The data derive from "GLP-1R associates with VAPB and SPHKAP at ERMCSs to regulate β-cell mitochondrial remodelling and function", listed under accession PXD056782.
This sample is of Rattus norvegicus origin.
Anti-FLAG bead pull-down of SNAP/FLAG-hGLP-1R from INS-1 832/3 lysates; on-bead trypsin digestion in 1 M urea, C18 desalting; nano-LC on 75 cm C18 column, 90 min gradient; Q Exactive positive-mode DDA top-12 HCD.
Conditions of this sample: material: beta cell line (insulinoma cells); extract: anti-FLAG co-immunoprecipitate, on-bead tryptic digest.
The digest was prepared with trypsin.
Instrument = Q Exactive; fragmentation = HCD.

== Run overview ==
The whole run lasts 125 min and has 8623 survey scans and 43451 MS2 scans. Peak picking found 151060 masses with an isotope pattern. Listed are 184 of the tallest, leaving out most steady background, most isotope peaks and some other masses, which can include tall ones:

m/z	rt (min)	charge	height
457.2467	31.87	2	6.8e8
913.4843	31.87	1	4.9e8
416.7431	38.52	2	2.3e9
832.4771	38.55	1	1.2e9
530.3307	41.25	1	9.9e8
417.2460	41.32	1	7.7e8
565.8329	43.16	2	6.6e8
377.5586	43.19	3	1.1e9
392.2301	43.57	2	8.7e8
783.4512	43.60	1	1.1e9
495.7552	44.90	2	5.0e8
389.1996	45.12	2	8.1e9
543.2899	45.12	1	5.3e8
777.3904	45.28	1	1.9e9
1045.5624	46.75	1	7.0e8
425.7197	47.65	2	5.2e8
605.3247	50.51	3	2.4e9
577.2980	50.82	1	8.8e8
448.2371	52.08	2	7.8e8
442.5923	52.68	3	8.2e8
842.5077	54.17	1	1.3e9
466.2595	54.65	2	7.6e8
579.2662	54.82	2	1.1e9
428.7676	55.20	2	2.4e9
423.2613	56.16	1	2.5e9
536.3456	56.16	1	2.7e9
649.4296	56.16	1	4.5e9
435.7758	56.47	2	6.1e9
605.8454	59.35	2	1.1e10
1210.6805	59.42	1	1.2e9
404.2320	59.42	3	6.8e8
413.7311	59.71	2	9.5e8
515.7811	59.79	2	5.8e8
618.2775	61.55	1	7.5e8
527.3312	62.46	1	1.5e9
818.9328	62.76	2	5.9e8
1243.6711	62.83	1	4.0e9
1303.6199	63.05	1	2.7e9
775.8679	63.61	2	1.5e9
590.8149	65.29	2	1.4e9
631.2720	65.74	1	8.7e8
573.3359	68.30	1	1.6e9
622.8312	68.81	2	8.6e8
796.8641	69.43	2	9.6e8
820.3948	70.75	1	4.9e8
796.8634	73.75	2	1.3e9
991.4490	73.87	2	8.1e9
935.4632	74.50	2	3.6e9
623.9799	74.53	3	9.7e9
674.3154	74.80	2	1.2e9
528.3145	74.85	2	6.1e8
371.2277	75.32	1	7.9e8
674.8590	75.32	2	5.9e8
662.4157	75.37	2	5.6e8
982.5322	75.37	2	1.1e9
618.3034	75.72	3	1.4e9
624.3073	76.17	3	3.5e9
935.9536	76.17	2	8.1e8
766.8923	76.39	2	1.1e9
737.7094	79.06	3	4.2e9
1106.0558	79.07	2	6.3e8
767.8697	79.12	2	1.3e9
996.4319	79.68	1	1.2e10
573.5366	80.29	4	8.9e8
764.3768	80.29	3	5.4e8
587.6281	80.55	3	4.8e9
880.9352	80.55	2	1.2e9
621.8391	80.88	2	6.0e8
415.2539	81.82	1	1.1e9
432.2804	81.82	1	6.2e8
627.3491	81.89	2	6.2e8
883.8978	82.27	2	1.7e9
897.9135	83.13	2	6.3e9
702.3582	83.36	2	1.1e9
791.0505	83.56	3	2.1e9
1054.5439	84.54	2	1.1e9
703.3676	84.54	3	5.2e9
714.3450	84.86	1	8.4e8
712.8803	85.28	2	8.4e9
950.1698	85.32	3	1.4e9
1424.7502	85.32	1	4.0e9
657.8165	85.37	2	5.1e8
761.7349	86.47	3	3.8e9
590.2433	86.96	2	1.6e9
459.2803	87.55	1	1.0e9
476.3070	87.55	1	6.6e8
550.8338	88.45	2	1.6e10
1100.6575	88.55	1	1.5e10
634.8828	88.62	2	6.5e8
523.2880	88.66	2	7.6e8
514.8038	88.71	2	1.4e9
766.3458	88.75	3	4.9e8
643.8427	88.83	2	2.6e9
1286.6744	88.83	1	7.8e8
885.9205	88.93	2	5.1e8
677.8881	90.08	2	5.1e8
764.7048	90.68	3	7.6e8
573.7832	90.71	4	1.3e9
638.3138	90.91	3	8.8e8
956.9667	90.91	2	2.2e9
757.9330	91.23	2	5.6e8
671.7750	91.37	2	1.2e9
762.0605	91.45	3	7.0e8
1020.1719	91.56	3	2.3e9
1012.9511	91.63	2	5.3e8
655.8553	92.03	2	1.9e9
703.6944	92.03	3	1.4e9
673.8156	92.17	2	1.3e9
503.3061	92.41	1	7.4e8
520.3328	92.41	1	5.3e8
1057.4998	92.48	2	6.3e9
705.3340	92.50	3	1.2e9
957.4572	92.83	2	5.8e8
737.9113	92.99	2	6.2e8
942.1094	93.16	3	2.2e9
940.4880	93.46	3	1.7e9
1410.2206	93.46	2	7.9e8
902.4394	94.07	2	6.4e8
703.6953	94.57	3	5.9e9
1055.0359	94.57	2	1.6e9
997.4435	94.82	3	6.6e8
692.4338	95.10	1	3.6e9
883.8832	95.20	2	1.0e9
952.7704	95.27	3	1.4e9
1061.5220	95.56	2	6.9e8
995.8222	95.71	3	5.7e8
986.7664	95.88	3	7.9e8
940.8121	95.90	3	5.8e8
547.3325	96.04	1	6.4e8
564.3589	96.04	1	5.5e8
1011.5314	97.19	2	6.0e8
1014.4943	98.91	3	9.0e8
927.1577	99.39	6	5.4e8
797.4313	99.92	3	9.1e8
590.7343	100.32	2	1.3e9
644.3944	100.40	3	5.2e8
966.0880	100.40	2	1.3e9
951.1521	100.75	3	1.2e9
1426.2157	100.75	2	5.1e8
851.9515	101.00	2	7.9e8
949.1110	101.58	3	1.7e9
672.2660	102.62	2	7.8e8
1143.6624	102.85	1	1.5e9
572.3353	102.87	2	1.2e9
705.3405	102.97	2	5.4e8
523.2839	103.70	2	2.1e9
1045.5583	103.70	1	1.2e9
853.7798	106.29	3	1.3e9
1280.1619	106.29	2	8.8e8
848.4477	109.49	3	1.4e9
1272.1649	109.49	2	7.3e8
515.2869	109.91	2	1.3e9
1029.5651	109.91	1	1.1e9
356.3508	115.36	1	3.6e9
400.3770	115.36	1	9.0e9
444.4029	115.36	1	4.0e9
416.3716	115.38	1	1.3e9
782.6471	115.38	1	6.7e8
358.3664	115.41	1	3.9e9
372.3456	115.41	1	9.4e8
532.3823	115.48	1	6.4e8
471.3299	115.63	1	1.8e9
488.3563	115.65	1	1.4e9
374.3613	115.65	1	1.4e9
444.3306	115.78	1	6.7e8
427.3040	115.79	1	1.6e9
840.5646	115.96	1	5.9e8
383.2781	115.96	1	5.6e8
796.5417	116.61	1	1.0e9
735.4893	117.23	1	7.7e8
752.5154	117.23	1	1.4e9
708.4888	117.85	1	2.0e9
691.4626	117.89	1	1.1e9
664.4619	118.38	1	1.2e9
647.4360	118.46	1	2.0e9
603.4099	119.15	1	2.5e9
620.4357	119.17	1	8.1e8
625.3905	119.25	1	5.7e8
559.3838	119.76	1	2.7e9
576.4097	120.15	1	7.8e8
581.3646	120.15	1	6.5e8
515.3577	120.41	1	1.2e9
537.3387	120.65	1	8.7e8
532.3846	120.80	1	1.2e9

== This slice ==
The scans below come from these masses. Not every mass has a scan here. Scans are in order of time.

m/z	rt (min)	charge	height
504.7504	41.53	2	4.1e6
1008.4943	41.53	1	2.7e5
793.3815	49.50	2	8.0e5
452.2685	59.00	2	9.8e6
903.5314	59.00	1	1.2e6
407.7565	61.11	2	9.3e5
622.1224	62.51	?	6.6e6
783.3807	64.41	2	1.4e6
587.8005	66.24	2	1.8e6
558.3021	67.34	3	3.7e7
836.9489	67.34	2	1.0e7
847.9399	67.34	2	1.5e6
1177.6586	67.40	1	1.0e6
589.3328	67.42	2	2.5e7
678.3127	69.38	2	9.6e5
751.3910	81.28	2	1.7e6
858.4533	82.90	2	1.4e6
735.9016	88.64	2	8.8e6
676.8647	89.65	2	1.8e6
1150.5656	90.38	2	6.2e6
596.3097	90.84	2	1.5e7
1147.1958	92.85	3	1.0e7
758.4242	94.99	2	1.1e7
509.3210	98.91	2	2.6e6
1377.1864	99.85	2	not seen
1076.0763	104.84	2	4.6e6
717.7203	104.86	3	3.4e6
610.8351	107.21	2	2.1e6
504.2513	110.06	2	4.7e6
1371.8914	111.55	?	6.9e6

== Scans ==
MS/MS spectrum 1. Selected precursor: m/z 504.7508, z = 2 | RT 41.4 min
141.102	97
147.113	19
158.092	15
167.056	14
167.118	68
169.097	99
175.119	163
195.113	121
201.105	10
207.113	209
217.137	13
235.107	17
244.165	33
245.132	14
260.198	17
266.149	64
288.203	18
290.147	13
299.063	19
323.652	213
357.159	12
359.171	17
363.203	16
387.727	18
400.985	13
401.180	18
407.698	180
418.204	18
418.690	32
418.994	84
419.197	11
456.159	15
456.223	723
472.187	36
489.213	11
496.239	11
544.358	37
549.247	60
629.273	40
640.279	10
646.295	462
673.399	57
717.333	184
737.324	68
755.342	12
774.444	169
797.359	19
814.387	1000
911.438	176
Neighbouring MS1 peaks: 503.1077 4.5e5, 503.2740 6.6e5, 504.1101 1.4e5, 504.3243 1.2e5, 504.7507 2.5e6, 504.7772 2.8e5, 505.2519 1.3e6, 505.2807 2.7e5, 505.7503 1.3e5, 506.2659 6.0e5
Ion assignments: 175.119 [y1 +R], 290.147 [y2 +D], 418.204 [y3 +Q], 549.247 [y4 +M], 646.295 [y5 +P], 323.652 [y5²⁺], 717.333 [y6 +A], 359.171 [y6²⁺], 814.387 [y7 +P], 407.698 [y7²⁺], 911.438 [y8 +P], 456.223 [y8²⁺], 195.113 [b2 +PP], 363.203 [b4 +PA], 158.092 [y1-NH3], 401.180 [y3-NH3], 629.273 [y5-NH3], 797.359 [y7-NH3], 167.118 [a2], 496.239 [prec-NH3²⁺], 141.102 [internal PA-CO], 169.097 [internal PA], 266.149 [internal PPA], 357.159 [internal PMQ], 472.187 [internal PMQD], 640.279 [internal PAPMQD]
Match: PPPAPMQDR
Confidence: 0.99
Alternative assignments: none

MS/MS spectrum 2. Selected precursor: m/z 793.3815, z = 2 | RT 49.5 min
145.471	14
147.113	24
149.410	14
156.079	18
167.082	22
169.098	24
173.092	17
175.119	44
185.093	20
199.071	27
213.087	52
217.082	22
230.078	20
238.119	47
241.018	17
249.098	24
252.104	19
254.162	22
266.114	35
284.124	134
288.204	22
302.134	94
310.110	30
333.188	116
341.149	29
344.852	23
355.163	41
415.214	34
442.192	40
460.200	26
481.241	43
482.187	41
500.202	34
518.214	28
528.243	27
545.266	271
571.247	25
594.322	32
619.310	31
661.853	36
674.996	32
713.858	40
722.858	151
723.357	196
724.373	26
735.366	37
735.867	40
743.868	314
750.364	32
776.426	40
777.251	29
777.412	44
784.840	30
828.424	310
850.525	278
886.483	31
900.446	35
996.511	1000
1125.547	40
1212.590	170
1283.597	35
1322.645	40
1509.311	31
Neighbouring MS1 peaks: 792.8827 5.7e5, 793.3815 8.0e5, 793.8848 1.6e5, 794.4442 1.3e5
Ion assignments: 175.119 [y1 +R], 333.188 [y3 +SA], 545.266 [y5 +PD], 828.424 [y8 +PSV], 996.511 [y10 +PA], 1125.547 [y11 +E], 1212.590 [y12 +S], 302.134 [b3 +ETA], 460.200 [b5 +AS], 528.243 [y5-NH3], 213.087 [b2-H2O], 284.124 [b3-H2O], 355.163 [b4-H2O], 442.192 [b5-H2O], 167.082 [internal PS-H2O], 169.098 [internal PA], 173.092 [internal TA], 185.093 [internal PS], 199.071 [internal SE-H2O], 217.082 [internal SE]
Match: ETAASEPAPSVPDSAR isolated at M+1
Confidence: 0.99
Alternative assignments: none

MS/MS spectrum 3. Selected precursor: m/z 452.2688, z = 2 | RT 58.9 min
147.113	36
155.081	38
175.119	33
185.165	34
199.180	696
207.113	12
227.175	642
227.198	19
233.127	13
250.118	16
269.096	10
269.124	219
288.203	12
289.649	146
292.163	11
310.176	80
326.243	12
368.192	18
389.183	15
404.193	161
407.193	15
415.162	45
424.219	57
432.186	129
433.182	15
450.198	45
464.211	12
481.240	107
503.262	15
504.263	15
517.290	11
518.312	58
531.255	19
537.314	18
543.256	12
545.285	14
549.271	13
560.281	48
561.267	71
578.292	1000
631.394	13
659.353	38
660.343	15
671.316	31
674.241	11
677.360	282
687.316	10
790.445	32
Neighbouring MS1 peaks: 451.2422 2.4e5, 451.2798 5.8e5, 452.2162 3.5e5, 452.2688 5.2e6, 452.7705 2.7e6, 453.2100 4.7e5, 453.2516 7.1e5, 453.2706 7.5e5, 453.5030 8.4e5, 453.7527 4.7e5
Ion assignments: 147.113 [y1 +K], 310.176 [y2 +Y], 424.219 [y3 +N], 481.240 [y4 +G], 578.292 [y5 +P], 289.649 [y5²⁺], 677.360 [y6 +V], 790.445 [y7 +L], 227.175 [b2 +LL], 326.243 [b3 +V], 292.163 [y2-H2O], 407.193 [y3-NH3], 464.211 [y4-NH3], 561.267 [y5-NH3], 199.180 [a2], 155.081 [internal PG], 269.124 [internal PGN], 368.192 [internal VPGN], 432.186 [internal PGNY]
Match: LLVPGNYK
Confidence: 0.99
Alternative assignments: none

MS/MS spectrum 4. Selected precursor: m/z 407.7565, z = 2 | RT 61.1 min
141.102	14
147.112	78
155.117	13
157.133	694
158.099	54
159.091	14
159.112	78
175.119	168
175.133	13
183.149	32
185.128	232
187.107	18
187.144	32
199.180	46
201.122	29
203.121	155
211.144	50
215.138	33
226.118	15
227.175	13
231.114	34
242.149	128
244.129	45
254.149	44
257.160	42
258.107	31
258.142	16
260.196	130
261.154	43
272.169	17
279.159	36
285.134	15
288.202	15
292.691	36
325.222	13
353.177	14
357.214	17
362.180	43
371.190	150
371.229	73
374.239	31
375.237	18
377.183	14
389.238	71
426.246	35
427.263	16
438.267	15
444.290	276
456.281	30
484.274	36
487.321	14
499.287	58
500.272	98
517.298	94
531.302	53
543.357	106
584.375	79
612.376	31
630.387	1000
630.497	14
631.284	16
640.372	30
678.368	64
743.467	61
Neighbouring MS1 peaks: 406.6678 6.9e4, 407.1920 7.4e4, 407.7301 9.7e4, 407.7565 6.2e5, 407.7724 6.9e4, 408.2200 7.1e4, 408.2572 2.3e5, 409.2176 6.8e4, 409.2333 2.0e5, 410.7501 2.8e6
Ion assignments: 147.112 [y1 +K], 260.196 [y2 +L], 389.238 [y3 +E], 517.298 [y4 +Q], 630.387 [y5 +L], 743.467 [y6 +L], 185.128 [b2 +AL], 371.229 [y3-H2O], 499.287 [y4-H2O], 500.272 [y4-NH3], 612.376 [y5-H2O], 157.133 [a2], 199.180 [internal LL-CO], 227.175 [internal LL], 242.149 [internal LQ], 258.107 [internal QE], 371.190 [internal LQE], 484.274 [internal LLQE]
Match: ALLQELK
Confidence: 0.65
Alternative assignments: AILQELK [0.30]

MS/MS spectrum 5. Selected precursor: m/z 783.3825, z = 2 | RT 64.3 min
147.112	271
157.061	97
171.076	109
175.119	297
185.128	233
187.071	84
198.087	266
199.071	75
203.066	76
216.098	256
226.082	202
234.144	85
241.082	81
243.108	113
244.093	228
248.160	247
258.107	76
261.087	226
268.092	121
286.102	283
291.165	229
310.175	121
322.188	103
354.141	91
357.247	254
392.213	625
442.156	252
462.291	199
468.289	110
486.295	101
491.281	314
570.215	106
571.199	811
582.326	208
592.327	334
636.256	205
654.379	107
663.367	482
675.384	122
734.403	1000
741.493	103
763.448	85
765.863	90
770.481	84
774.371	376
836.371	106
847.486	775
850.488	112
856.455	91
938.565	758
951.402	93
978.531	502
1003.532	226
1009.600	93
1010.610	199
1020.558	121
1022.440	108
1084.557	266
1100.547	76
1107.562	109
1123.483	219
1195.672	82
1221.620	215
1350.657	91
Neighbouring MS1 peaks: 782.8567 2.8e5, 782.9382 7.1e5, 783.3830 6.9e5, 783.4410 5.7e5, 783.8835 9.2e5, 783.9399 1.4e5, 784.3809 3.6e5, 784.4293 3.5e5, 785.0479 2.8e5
Ion assignments: 147.112 [y1 +K], 234.144 [y2 +S], 291.165 [y3 +G], 392.213 [y4 +T], 491.281 [y5 +V], 592.327 [y6 +T], 663.367 [y7 +A], 734.403 [y8 +A], 847.486 [y9 +L], 978.531 [y10 +M], 1107.562 [y11 +E], 1221.620 [y12 +N], 1350.657 [y13 +E], 216.098 [b2 +QS], 198.087 [b2-H2O], 199.071 [b2-NH3], 442.156 [b4-NH3], 570.215 [b5-H2O], 571.199 [b5-NH3], 774.371 [prec-H2O²⁺], 185.128 [internal LA], 226.082 [internal EN-H2O], 244.093 [internal EN]
Match: QSENEMLAATVTGSK
Confidence: 0.90
Alternative assignments: none

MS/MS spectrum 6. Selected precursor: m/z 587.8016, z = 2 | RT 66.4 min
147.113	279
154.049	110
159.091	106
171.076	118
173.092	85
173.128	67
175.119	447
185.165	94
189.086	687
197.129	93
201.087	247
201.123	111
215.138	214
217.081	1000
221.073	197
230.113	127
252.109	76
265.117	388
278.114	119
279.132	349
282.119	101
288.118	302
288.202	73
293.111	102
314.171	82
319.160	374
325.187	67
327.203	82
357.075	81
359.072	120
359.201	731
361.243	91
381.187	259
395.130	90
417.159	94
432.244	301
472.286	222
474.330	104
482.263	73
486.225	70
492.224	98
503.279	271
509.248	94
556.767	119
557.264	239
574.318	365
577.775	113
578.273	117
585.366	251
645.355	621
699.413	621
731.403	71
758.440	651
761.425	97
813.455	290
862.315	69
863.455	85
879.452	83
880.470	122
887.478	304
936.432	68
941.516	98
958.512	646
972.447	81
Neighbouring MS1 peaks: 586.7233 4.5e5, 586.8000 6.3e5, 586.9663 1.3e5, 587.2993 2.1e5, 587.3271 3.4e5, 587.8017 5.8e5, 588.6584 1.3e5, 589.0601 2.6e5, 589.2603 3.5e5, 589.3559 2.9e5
Ion assignments: 147.113 [y1 +K], 319.160 [y3 +GD], 432.244 [y4 +L], 503.279 [y5 +A], 574.318 [y6 +A], 645.355 [y7 +A], 758.440 [y8 +L], 887.478 [y9 +E], 958.512 [y10 +A], 217.081 [b2 +SE], 288.118 [b3 +A], 417.159 [b4 +E], 189.086 [a2], 173.092 [internal EA-CO], 201.087 [internal EA], 314.171 [internal AEL], 327.203 [internal LAAA]
Match: SEAELAAALGDK
Confidence: 0.99
Alternative assignments: none

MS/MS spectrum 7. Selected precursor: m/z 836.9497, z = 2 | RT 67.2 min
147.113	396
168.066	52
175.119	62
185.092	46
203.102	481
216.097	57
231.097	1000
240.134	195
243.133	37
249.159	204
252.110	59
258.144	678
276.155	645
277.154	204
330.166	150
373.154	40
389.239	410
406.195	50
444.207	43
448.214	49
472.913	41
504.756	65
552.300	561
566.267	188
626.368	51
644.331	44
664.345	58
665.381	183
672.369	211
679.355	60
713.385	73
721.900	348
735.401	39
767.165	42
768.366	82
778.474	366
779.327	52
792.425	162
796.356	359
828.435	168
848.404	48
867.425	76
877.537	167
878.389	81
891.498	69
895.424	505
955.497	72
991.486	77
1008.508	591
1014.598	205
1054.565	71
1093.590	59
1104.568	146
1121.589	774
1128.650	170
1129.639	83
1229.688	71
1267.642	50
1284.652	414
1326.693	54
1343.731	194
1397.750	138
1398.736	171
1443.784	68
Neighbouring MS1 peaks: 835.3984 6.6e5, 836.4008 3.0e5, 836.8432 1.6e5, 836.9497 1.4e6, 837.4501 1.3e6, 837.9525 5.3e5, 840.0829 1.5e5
Ion assignments: 147.113 [y1 +K], 276.155 [y2 +E], 389.239 [y3 +I], 552.300 [y4 +Y], 665.381 [y5 +I], 778.474 [y6 +L], 877.537 [y7 +V], 1014.598 [y8 +H], 1128.650 [y9 +N], 1229.688 [y10 +T], 1343.731 [y11 +N], 672.369 [y11²⁺], 721.900 [y12²⁺ +V], 231.097 [b2 +TE], 330.166 [b3 +V], 444.207 [b4 +N], 796.356 [b7 +TNH], 895.424 [b8 +V], 448.214 [b8²⁺], 1008.508 [b9 +L], 504.756 [b9²⁺], 1121.589 [b10 +I], 1284.652 [b11 +Y], 1397.750 [b12 +I], 258.144 [y2-H2O], 1326.693 [y11-NH3], 713.385 [y12-NH3²⁺], 779.327 [b7-NH3], 878.389 [b8-NH3], 991.486 [b9-NH3], 1104.568 [b10-NH3], 1267.642 [b11-NH3], 203.102 [a2], 768.366 [a7], 867.425 [a8], 1093.590 [a10], 828.435 [prec-NH3²⁺], 216.097 [internal NT], 243.133 [internal IE], 249.159 [internal IY-CO], 252.110 [internal NH], 277.154 [internal IY], 406.195 [internal YIE]
Match: TEVNTNHVLIYIEK
Confidence: 0.99
Alternative assignments: none

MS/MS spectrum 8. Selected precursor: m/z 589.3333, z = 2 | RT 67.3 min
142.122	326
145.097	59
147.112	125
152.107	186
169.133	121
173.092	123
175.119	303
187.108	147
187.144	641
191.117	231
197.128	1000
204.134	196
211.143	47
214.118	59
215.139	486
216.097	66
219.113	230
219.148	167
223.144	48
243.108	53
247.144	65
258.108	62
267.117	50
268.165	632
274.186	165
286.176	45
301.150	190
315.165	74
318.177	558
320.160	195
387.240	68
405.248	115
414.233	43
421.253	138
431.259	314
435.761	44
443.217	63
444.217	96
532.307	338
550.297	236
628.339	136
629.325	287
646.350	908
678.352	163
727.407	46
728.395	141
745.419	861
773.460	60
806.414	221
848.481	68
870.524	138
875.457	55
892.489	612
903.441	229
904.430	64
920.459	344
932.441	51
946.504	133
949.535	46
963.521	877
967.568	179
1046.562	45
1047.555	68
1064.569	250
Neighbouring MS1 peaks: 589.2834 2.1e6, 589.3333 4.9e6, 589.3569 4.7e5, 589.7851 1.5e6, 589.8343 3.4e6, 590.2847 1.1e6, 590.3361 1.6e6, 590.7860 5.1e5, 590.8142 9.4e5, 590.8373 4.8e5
Ion assignments: 147.112 [y1 +K], 204.134 [y2 +G], 318.177 [y3 +N], 431.259 [y4 +L], 745.419 [y7 +VNT], 892.489 [y8 +F], 963.521 [y9 +A], 1064.569 [y10 +T], 215.139 [b2 +LT], 286.176 [b3 +A], 532.307 [b5 +FV], 646.350 [b6 +N], 187.108 [y2-NH3], 301.150 [y3-NH3], 414.233 [y4-NH3], 315.165 [y6-NH3²⁺], 727.407 [y7-H2O], 728.395 [y7-NH3], 875.457 [y8-NH3], 946.504 [y9-NH3], 1046.562 [y10-H2O], 197.128 [b2-H2O], 268.165 [b3-H2O], 628.339 [b6-H2O], 629.325 [b6-NH3], 187.144 [a2], 145.097 [internal TA-CO], 173.092 [internal TA], 191.117 [internal AF-CO], 214.118 [internal VN], 216.097 [internal NT], 219.113 [internal AF], 219.148 [internal FV-CO], 247.144 [internal FV], 320.160 [internal TAF]
Match: LTAFVNTLNGK
Confidence: 0.99
Alternative assignments: none

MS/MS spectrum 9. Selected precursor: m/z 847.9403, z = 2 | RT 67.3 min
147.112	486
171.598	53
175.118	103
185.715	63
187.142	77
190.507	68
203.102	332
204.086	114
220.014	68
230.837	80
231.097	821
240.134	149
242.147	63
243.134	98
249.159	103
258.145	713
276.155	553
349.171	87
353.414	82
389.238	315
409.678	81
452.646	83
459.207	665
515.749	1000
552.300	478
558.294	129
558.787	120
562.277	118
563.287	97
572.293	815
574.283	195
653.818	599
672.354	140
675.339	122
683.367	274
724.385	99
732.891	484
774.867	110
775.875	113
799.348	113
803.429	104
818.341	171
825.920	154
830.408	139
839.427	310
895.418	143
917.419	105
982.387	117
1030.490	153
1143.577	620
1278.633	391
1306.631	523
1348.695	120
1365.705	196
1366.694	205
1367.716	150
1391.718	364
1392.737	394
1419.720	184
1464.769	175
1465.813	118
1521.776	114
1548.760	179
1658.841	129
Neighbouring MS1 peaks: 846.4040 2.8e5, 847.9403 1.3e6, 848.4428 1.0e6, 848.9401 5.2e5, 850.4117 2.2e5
Ion assignments: none
Match: no confident match

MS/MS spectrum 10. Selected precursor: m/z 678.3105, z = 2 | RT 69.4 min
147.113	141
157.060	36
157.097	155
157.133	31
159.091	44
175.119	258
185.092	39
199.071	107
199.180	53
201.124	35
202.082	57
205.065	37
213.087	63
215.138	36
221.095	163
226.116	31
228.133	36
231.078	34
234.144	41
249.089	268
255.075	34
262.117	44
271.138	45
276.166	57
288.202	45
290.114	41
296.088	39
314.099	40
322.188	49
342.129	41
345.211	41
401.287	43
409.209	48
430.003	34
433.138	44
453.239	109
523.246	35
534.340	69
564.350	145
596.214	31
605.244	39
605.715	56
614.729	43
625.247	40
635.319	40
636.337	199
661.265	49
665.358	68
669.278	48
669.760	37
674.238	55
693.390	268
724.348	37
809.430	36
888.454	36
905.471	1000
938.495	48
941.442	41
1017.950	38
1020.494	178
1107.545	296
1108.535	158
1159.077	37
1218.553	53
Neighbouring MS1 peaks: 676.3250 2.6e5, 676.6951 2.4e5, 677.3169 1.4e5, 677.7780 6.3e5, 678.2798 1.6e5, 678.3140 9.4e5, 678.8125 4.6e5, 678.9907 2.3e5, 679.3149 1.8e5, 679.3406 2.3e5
Ion assignments: 175.119 [y1 +R], 288.202 [y2 +L], 401.287 [y3 +L], 564.350 [y4 +Y], 693.390 [y5 +E], 905.471 [y7 +PD], 453.239 [y7²⁺], 1020.494 [y8 +D], 1107.545 [y9 +S], 249.089 [b2 +M(ox)T], 888.454 [y7-NH3], 185.092 [b2-CH4SO], 231.078 [b2-H2O], 433.138 [b4-H2O], 221.095 [a2], 213.087 [internal DP], 342.129 [internal PDE]
Match: M(ox)TSDPDEYLLR
Confidence: 0.99
Alternative assignments: none

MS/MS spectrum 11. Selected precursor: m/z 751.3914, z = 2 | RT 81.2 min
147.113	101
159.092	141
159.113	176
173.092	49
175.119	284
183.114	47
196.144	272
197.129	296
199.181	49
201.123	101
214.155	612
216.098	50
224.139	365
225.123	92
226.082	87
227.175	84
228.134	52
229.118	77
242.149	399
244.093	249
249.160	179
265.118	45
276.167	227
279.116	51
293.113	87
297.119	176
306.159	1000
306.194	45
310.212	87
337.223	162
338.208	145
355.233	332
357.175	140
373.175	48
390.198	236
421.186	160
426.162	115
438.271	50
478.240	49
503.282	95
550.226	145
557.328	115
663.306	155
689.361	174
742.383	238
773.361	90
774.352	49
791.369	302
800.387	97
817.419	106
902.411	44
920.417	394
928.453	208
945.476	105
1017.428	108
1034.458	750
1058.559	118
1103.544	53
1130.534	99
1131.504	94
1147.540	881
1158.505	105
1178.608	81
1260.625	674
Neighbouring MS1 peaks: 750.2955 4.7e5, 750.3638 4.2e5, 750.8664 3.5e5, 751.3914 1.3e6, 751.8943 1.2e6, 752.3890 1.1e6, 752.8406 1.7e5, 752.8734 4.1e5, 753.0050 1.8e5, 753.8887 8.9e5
Ion assignments: 175.119 [y1 +R], 306.159 [y2 +M], 421.186 [y3 +D], 550.226 [y4 +E], 663.306 [y5 +L], 791.369 [y6 +Q], 920.417 [y7 +E], 1034.458 [y8 +N], 1147.540 [y9 +L], 1260.625 [y10 +I], 242.149 [b2 +QL], 355.233 [b3 +I], 773.361 [y6-H2O], 774.352 [y6-NH3], 902.411 [y7-H2O], 1017.428 [y8-NH3], 224.139 [b2-H2O], 225.123 [b2-NH3], 337.223 [b3-H2O], 338.208 [b3-NH3], 1178.608 [b10-H2O], 214.155 [a2], 742.383 [prec-H2O²⁺], 199.181 [internal LI-CO], 216.098 [internal NE-CO], 226.082 [internal NE-H2O], 227.175 [internal LI], 228.134 [internal LN], 244.093 [internal NE], 357.175 [internal LNE]
Match: QLILNEQLEDMR
Confidence: 0.99
Alternative assignments: none
Another precursor seems to contribute: EANELQQWINEK (2+), giving 147.113 [y1], 390.198 [y3], 503.282 [y4], 689.361 [y5], 817.419 [y6], 945.476 [y7], 1058.559 [y8]

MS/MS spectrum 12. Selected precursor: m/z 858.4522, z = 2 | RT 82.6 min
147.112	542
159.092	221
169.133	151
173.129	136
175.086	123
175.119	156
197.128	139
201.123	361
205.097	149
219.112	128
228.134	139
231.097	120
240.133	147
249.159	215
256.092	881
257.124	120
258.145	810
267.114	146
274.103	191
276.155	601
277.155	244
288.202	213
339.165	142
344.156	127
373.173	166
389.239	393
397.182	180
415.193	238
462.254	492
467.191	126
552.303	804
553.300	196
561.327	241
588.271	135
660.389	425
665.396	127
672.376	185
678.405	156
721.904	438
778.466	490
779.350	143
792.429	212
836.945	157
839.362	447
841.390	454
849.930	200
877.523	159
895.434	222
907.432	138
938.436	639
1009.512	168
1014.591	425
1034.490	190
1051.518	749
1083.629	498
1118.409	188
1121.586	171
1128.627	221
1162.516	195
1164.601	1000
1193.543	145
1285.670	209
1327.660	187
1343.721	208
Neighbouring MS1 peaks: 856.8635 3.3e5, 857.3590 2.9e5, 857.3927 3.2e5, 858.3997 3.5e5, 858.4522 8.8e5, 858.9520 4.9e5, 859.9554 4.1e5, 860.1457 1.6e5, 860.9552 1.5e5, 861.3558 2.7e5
Relative to scan 7, the neutral mass is about 43.00 Da heavier. Shared peaks include scan 7's y5, y6, y7, y8, y9, y11, y11²⁺ and y12²⁺. Moved by the same mass: that scan's b2 to 274.103, b3 to 373.173, b7 to 839.362, b8 to 938.436, b9 to 1051.518.
Ion assignments: 147.112 [y1 +K], 276.155 [y2 +E], 389.239 [y3 +I], 552.303 [y4 +Y], 665.396 [y5 +I], 778.466 [y6 +L], 877.523 [y7 +V], 1014.591 [y8 +H], 1128.627 [y9 +N], 1343.721 [y11 +NT], 672.376 [y11²⁺], 721.904 [y12²⁺ +V], 274.103 [b2 +(carb)-TE], 373.173 [b3 +V], 588.271 [b5 +NT], 839.362 [b7 +NH], 938.436 [b8 +V], 1051.518 [b9 +L], 1164.601 [b10 +I], 1327.660 [b11 +Y], 258.145 [y2-H2O], 256.092 [b2-H2O], 1034.490 [b9-NH3], 849.930 [prec-NH3²⁺], 249.159 [internal IY-CO], 277.155 [internal IY]
Match: (carb)-TEVNTNHVLIYIEK
Confidence: 0.85
Alternative assignments: none

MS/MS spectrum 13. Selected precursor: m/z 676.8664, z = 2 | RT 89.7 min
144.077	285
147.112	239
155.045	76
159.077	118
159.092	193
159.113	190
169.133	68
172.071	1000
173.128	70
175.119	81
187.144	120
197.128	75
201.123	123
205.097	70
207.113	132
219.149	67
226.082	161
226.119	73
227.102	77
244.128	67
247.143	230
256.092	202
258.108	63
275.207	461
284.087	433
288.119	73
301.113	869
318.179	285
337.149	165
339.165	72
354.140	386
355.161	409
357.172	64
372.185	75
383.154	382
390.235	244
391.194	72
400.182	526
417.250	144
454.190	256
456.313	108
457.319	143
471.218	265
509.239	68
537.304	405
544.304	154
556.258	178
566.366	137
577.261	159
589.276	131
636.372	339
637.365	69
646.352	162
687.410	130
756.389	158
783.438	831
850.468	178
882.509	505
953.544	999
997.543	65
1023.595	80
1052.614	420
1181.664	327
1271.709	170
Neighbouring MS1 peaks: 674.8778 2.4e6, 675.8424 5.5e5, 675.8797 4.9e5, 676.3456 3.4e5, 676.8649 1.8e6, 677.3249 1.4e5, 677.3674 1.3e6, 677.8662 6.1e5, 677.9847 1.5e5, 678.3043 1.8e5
Ion assignments: 147.112 [y1 +K], 275.207 [y2 +K], 390.235 [y3 +D], 537.304 [y4 +F], 636.372 [y5 +V], 783.438 [y6 +F], 882.509 [y7 +V], 953.544 [y8 +A], 1052.614 [y9 +V], 1181.664 [y10 +E], 172.071 [b1 +(carb)-Q], 301.113 [b2 +E], 400.182 [b3 +V], 471.218 [b4 +A], 284.087 [b2-NH3], 383.154 [b3-NH3], 454.190 [b4-NH3], 144.077 [a1], 372.185 [a3], 219.149 [internal VF-CO], 244.128 [internal DK], 247.143 [internal VF], 318.179 [internal AVF], 391.194 [internal FDK], 417.250 [internal VAVF], 509.239 [internal FVFD]
Match: (carb)-QEVAVFVFDKK
Confidence: 0.90
Alternative assignments: none

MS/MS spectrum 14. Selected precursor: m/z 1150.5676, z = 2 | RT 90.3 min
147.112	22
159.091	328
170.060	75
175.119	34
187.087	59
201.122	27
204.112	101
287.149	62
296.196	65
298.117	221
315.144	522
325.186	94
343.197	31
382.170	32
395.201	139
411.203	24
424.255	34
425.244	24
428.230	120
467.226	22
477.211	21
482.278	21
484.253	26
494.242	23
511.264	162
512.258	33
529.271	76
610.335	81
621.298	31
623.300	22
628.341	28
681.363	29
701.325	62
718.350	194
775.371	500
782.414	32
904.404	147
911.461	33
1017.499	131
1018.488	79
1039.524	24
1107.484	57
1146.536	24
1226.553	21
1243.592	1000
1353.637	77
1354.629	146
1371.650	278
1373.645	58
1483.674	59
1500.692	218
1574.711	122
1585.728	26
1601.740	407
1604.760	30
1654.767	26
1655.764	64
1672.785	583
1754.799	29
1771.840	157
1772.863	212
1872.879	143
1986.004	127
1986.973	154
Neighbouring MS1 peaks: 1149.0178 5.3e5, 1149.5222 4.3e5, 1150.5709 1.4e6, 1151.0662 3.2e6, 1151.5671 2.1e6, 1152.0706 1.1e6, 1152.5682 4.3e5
Ion assignments: 175.119 [y1 +R], 395.201 [y3 +GY], 621.298 [y5 +PE], 718.350 [y6 +P], 775.371 [y7 +G], 904.404 [y8 +E], 1017.499 [y9 +L], 1146.536 [y10 +E], 1243.592 [y11 +P], 1371.650 [y12 +Q], 1500.692 [y13 +E], 1601.740 [y14 +T], 1672.785 [y15 +A], 1771.840 [y16 +V], 1872.879 [y17 +T], 315.144 [b2 +WQ], 428.230 [b3 +L], 529.271 [b4 +T], 628.341 [b5 +V], 701.325 [y6-NH3], 1226.553 [y11-NH3], 1353.637 [y12-H2O], 1354.629 [y12-NH3], 1483.674 [y13-NH3], 1654.767 [y15-H2O], 1655.764 [y15-NH3], 1754.799 [y16-NH3], 298.117 [b2-NH3], 411.203 [b3-NH3], 511.264 [b4-H2O], 610.335 [b5-H2O], 681.363 [b6-H2O], 782.414 [b7-H2O], 911.461 [b8-H2O], 1039.524 [b9-H2O], 287.149 [a2], 201.122 [internal TV], 325.186 [internal QLT-H2O], 343.197 [internal QLT], 623.300 [internal PELEGP], 159.091 [imm. W]
Match: WQLTVATEQPELEGPPEGYR
Confidence: 0.99
Alternative assignments: none

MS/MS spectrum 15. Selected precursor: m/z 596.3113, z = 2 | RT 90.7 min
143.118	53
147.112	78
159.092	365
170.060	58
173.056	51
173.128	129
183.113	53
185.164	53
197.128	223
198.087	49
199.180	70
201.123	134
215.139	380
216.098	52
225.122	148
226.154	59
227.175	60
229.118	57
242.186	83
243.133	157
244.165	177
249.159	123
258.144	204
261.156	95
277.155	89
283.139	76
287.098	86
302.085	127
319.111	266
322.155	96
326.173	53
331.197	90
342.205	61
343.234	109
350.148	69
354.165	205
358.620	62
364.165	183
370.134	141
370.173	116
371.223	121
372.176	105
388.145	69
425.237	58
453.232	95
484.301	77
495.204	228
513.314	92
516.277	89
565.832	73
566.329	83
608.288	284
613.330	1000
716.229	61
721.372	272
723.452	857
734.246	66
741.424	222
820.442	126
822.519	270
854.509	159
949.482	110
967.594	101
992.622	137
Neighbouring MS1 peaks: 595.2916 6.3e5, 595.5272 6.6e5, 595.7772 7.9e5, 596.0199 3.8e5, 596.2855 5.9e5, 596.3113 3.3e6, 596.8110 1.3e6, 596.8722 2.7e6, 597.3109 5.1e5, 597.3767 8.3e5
Ion assignments: 147.112 [y1 +K], 261.156 [y2 +N], 364.165 [y3 +C], 495.204 [y4 +M], 608.288 [y5 +L], 721.372 [y6 +L], 820.442 [y7 +V], 949.482 [y8 +E], 243.133 [b2 +EL], 372.176 [b3 +E], 225.122 [b2-H2O], 354.165 [b3-H2O], 453.232 [b4-H2O], 215.139 [a2]
Match: ELEVLLMCNK
Confidence: 0.99
Alternative assignments: none
Another precursor seems to contribute: SLGIVPLPLQR (2+), giving 201.123 [b2], 258.144 [b3], 513.314 [y4], 723.452 [y6], 822.519 [y7], 992.622 [y9]

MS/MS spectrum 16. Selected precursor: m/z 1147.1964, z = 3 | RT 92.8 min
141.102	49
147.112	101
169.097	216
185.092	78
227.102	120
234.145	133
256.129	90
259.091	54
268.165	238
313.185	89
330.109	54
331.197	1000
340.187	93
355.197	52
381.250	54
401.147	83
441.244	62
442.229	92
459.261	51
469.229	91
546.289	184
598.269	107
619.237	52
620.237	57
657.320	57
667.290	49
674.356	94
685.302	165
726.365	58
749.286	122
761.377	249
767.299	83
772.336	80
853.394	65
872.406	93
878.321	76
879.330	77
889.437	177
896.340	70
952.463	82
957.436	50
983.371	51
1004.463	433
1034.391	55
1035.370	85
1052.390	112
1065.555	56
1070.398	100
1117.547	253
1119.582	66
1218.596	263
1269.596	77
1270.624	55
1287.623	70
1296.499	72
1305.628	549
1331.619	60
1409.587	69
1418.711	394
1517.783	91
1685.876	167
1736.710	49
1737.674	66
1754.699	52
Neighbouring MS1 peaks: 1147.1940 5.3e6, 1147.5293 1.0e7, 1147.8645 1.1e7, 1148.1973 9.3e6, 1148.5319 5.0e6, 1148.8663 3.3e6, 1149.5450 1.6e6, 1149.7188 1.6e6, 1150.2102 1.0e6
Ion assignments: 147.112 [y1 +K], 234.145 [y2 +S], 331.197 [y3 +P], 459.261 [y4 +Q], 546.289 [y5 +S], 674.356 [y6 +Q], 761.377 [y7 +S], 889.437 [y8 +Q], 1004.463 [y9 +D], 1117.547 [y10 +L], 1218.596 [y11 +T], 1305.628 [y12 +S], 1418.711 [y13 +L], 1517.783 [y14 +V], 1685.876 [y16 +PA], 620.237 [b6], 767.299 [b7 +F], 896.340 [b8 +E], 983.371 [b9 +S], 1070.398 [b10 +S], 1296.499 [b12 +PE], 1409.587 [b13 +I], 1754.699 [b16 +EES], 313.185 [y3-H2O], 441.244 [y4-H2O], 442.229 [y4-NH3], 657.320 [y6-NH3], 872.406 [y8-NH3], 1287.623 [y12-H2O], 330.109 [b3-H2O], 401.147 [b4-H2O], 749.286 [b7-H2O], 878.321 [b8-H2O], 879.330 [b8-NH3], 1052.390 [b10-H2O], 1736.710 [b16-H2O], 1737.674 [b16-NH3], 141.102 [internal PA-CO], 169.097 [internal PA], 185.092 [internal SP], 227.102 [internal PE], 256.129 [internal SPA], 259.091 [internal EE], 268.165 [internal PAV], 340.187 [internal PEI], 355.197 [internal SPAV], 381.250 [internal PAVL], 469.229 [internal PEIE], 598.269 [internal PEIEE], 685.302 [internal PEIEES]
Match: EMSASNFESSPEIEESPAVLSTLDQSQSQPSK
Confidence: 0.99
Alternative assignments: none

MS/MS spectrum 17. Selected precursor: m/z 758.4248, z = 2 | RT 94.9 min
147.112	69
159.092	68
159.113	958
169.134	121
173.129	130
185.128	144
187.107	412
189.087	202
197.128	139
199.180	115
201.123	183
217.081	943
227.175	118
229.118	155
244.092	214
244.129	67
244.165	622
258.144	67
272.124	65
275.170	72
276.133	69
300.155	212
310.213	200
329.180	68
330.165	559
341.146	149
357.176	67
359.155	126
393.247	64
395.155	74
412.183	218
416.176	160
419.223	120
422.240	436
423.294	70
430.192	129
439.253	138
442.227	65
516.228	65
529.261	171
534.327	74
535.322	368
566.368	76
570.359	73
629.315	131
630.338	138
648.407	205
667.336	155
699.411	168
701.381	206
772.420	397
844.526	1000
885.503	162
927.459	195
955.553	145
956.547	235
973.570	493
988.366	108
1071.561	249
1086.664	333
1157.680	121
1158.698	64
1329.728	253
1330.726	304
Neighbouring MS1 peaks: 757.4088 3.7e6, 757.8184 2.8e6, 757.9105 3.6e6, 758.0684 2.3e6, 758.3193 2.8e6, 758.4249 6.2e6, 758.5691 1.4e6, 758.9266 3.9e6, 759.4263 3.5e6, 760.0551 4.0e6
Ion assignments: 147.112 [y1 +K], 275.170 [y2 +Q], 422.240 [y3 +F], 535.322 [y4 +L], 648.407 [y5 +I], 844.526 [y7 +PV], 973.570 [y8 +E], 1157.680 [y10 +AI], 1329.728 [y12 +GN(deam)], 187.107 [b2 +SV], 244.129 [b3 +G], 359.155 [b4 +N(deam)], 430.192 [b5 +A], 258.144 [y2-NH3], 955.553 [y8-H2O], 956.547 [y8-NH3], 341.146 [b4-H2O], 412.183 [b5-H2O], 159.113 [a2], 169.134 [internal PV-CO], 185.128 [internal AI], 197.128 [internal PV], 199.180 [internal IL-CO], 227.175 [internal IL], 244.092 [internal GN(deam)A], 272.124 [internal VGN(deam)], 276.133 [internal FQ], 300.155 [internal N(deam)AI], 310.213 [internal PVI], 357.176 [internal GN(deam)AI], 423.294 [internal PVIL], 439.253 [internal IEPV], 570.359 [internal PVILF], 1330.726 [y12+i]
Match: SVGN(deam)AIEPVILFQK
Confidence: 0.99
Alternative assignments: none

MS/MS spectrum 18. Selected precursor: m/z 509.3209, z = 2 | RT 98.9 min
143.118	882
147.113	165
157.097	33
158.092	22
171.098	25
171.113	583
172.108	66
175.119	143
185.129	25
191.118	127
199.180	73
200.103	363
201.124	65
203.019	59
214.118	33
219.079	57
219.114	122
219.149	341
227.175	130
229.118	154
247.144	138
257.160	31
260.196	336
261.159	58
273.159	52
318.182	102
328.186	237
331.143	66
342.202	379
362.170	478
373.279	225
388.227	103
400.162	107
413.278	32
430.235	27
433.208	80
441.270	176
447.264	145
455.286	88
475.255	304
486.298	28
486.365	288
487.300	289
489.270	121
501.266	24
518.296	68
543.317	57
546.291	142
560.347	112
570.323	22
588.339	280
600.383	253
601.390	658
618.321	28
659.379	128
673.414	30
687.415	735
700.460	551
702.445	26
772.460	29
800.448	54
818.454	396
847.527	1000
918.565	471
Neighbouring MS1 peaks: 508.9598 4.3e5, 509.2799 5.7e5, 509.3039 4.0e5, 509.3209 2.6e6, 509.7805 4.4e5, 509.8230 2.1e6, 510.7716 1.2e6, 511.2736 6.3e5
Ion assignments: 147.113 [y1 +K], 260.196 [y2 +L], 373.279 [y3 +L], 486.365 [y4 +L], 601.390 [y5 +D], 700.460 [y6 +V], 847.527 [y7 +F], 918.565 [y8 +A], 171.113 [b2 +VA], 318.182 [b3 +F], 143.118 [a2], 191.118 [internal AF-CO], 199.180 [internal LL-CO], 201.124 [internal DL-CO], 219.114 [internal AF], 219.149 [internal FV-CO], 227.175 [internal LL], 229.118 [internal DL], 247.144 [internal FV], 328.186 [internal VDL], 342.202 [internal DLL], 362.170 [internal FVD], 433.208 [internal AFVD], 441.270 [internal VDLL], 455.286 [internal DLLL], 475.255 [internal FVDL]
Match: VAFVDLLLK
Confidence: 0.99
Alternative assignments: none

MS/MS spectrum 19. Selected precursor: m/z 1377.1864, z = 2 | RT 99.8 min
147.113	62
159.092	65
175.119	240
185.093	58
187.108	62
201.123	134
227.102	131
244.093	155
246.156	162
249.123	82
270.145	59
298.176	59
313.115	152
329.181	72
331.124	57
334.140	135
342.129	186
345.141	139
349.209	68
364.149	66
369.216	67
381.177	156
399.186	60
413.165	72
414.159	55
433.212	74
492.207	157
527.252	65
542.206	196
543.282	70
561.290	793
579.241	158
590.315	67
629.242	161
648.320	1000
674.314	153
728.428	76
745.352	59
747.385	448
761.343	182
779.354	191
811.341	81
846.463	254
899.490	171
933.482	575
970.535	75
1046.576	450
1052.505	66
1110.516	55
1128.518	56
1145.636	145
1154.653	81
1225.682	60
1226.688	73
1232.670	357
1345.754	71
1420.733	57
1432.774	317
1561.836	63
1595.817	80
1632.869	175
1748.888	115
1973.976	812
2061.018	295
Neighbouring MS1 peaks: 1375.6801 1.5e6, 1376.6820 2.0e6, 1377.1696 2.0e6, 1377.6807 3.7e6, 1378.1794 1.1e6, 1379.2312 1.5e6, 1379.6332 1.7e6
Ion assignments: 147.113 [y1 +K], 349.209 [y3 +TT], 561.290 [y5 +PD], 648.320 [y6 +S], 747.385 [y7 +V], 846.463 [y8 +V], 933.482 [y9 +S], 1046.576 [y10 +L], 1145.636 [y11 +V], 1232.670 [y12 +S], 1345.754 [y13 +L], 1432.774 [y14 +S], 1561.836 [y15 +E], 1632.869 [y16 +A], 1973.976 [y19 +PED], 2061.018 [y20 +S], 249.123 [b2 +FT], 364.149 [b3 +D], 492.207 [b4 +Q], 579.241 [b5 +S], 779.354 [b7 +LS], 543.282 [y5-H2O], 674.314 [b6-H2O], 761.343 [b7-H2O], 185.093 [internal SP], 187.108 [internal SV], 201.123 [internal SL], 227.102 [internal PE], 244.093 [internal DQ], 298.176 [internal LSP], 313.115 [internal DQS-H2O], 329.181 [internal QSL], 331.124 [internal DQS], 342.129 [internal PED], 345.141 [internal TDQ], 399.186 [internal VSPD], 413.165 [internal PEDA], 542.206 [internal PEDAE], 629.242 [internal PEDAES]
Match: FTDQSLSPEDAESLSVLSVVSPDTTK isolated at M+1
Confidence: 0.90
Alternative assignments: none

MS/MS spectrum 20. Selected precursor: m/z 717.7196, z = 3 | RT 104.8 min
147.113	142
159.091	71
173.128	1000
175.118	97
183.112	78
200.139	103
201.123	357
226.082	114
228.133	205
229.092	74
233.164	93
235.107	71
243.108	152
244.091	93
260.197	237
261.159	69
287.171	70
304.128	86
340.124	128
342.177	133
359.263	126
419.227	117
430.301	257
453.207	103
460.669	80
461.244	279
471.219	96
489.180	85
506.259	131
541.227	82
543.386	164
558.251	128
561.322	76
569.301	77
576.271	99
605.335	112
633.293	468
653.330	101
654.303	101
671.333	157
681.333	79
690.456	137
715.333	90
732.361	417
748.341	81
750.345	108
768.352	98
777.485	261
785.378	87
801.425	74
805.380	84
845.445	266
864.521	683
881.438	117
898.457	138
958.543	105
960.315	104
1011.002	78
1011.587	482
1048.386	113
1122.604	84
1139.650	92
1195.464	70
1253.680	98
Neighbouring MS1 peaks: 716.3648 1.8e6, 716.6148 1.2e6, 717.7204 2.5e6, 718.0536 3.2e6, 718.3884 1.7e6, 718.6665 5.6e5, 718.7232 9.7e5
Ion assignments: 147.113 [y1 +K], 260.197 [y2 +I], 359.263 [y3 +V], 430.301 [y4 +A], 543.386 [y5 +I], 690.456 [y6 +F], 777.485 [y7 +S], 864.521 [y8 +S], 1011.587 [y9 +F], 1139.650 [y10 +Q], 1253.680 [y11 +N], 201.123 [b2 +SI], 558.251 [b5 +ENN], 671.333 [b6 +L], 785.378 [b7 +N], 898.457 [b8 +L], 561.322 [y10-H2O²⁺], 183.112 [b2-H2O], 541.227 [b5-NH3], 653.330 [b6-H2O], 654.303 [b6-NH3], 768.352 [b7-NH3], 881.438 [b8-NH3], 173.128 [a2], 200.139 [internal NL-CO], 226.082 [internal EN-H2O], 228.133 [internal NL], 229.092 [internal NN], 233.164 [internal FI-CO], 235.107 [internal FS], 243.108 [internal NQ], 244.091 [internal EN], 261.159 [internal FI], 342.177 [internal NNL], 419.227 [internal SFIA], 471.219 [internal IENN]
Match: SIENNLNLNQFSSFIAVIK
Confidence: 0.99
Alternative assignments: none

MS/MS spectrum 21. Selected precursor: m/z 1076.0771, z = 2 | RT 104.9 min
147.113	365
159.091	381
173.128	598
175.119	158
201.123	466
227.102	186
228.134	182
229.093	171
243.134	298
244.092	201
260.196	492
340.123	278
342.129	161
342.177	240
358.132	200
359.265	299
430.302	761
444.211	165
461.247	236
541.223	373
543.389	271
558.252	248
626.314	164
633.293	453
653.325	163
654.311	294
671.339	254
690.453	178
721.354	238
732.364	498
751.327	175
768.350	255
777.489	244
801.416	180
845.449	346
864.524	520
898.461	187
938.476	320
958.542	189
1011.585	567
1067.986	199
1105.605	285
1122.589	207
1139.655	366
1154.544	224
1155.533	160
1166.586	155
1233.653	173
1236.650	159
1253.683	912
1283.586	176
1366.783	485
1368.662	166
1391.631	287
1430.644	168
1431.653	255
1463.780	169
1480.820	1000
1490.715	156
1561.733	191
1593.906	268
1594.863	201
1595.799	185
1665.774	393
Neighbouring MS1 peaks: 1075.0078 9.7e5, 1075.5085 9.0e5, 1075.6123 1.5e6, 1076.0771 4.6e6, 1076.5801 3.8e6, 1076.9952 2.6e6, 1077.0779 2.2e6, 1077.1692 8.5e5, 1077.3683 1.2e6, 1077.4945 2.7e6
Same neutral mass as scan 20, at another charge and at about the same time. Recurring here: scan 20's y4, y5, y6, y7, y8, y9, y10 and y11.
Ion assignments: 147.113 [y1 +K], 260.196 [y2 +I], 359.265 [y3 +V], 430.302 [y4 +A], 543.389 [y5 +I], 690.453 [y6 +F], 777.489 [y7 +S], 864.524 [y8 +S], 1011.585 [y9 +F], 1139.655 [y10 +Q], 1253.683 [y11 +N], 1366.783 [y12 +L], 1480.820 [y13 +N], 1593.906 [y14 +L], 201.123 [b2 +SI], 444.211 [b4 +EN], 558.252 [b5 +N], 671.339 [b6 +L], 898.461 [b8 +NL], 1236.650 [y11-NH3], 1463.780 [y13-NH3], 541.223 [b5-NH3], 653.325 [b6-H2O], 654.311 [b6-NH3], 768.350 [b7-NH3], 173.128 [a2], 228.134 [internal NL], 229.093 [internal NN], 243.134 [internal IE], 244.092 [internal EN], 342.177 [internal NNL]
Match: SIENNLNLNQFSSFIAVIK
Confidence: 0.99
Alternative assignments: none

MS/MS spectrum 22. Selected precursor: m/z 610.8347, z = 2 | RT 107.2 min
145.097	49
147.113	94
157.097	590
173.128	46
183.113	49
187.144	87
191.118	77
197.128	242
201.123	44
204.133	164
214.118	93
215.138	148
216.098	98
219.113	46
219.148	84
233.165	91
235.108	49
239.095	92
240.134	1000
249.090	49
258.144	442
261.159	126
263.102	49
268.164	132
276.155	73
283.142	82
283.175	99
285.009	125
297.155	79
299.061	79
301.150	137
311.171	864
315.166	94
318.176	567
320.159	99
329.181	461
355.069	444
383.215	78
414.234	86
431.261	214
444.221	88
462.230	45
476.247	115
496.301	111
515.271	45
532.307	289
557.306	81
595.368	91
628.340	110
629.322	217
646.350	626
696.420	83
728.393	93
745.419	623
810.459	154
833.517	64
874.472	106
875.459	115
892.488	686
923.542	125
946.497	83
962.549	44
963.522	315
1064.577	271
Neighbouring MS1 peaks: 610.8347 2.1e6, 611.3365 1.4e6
Relative to scan 8, this peptide measures about 43.00 Da heavier. Shared peaks include scan 8's y1, y2, y3, y4, y7, y8, y9 and y10. Shifted by that mass: that scan's b2 to 258.144, b3 to 329.181.
Ion assignments: 147.113 [y1 +K], 204.133 [y2 +G], 318.176 [y3 +N], 431.261 [y4 +L], 532.307 [y5 +T], 646.350 [y6 +N], 745.419 [y7 +V], 892.488 [y8 +F], 963.522 [y9 +A], 1064.577 [y10 +T], 157.097 [b1 +(carb)-L], 258.144 [b2 +T], 329.181 [b3 +A], 476.247 [b4 +F], 301.150 [y3-NH3], 414.234 [y4-NH3], 628.340 [y6-H2O], 629.322 [y6-NH3], 315.166 [y6-NH3²⁺], 728.393 [y7-NH3], 874.472 [y8-H2O], 875.459 [y8-NH3], 946.497 [y9-NH3], 240.134 [b2-H2O], 311.171 [b3-H2O], 557.306 [b5-H2O], 187.144 [internal TL-CO], 191.118 [internal AF-CO], 197.128 [internal TL-H2O], 214.118 [internal VN], 215.138 [internal TL], 216.098 [internal NT], 219.113 [internal AF], 320.159 [internal TAF], 462.230 [internal FVNT]
Match: (carb)-LTAFVNTLNGK
Confidence: 0.90
Alternative assignments: none

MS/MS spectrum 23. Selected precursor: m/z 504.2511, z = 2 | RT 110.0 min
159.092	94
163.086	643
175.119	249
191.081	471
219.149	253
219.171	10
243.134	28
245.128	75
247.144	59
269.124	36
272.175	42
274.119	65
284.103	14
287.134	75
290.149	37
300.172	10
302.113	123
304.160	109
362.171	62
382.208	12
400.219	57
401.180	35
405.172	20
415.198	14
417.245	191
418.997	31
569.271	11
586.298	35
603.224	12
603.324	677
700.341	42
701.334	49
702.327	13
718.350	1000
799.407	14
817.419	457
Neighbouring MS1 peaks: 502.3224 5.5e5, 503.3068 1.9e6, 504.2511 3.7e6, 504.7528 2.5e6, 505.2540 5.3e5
Ion assignments: 175.119 [y1 +R], 603.324 [y5], 718.350 [y6 +D], 817.419 [y7 +V], 191.081 [b1 +(carb)-F], 290.149 [b2 +V], 405.172 [b3 +D], 586.298 [y5-NH3], 700.341 [y6-H2O], 799.407 [y7-H2O], 701.334 [b6-H2O], 163.086 [a1]
Match: (carb)-FVDLSNNR
Confidence: 0.85
Alternative assignments: none

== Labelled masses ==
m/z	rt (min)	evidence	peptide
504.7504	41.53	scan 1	PPPAPMQDR
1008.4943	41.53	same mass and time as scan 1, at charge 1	PPPAPMQDR
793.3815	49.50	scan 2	ETAASEPAPSVPDSAR isolated at M+1
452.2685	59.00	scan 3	LLVPGNYK
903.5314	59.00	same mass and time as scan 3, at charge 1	LLVPGNYK
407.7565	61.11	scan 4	ALLQELK (I or L uncertain)
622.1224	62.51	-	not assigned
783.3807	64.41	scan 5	QSENEMLAATVTGSK
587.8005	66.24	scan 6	SEAELAAALGDK
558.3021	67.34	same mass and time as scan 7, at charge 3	TEVNTNHVLIYIEK
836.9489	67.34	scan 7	TEVNTNHVLIYIEK
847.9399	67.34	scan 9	not assigned
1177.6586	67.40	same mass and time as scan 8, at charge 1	LTAFVNTLNGK
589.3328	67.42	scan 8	LTAFVNTLNGK
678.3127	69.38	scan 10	M(ox)TSDPDEYLLR
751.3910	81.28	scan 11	QLILNEQLEDMR
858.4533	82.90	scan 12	(carb)-TEVNTNHVLIYIEK
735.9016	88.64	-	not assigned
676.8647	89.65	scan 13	(carb)-QEVAVFVFDKK
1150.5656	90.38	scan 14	WQLTVATEQPELEGPPEGYR
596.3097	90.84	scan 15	ELEVLLMCNK
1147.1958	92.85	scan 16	EMSASNFESSPEIEESPAVLSTLDQSQSQPSK
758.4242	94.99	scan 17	SVGN(deam)AIEPVILFQK
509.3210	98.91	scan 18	VAFVDLLLK
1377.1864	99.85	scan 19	FTDQSLSPEDAESLSVLSVVSPDTTK isolated at M+1
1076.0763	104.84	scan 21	SIENNLNLNQFSSFIAVIK
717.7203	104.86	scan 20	SIENNLNLNQFSSFIAVIK
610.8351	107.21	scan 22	(carb)-LTAFVNTLNGK
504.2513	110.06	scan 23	(carb)-FVDLSNNR
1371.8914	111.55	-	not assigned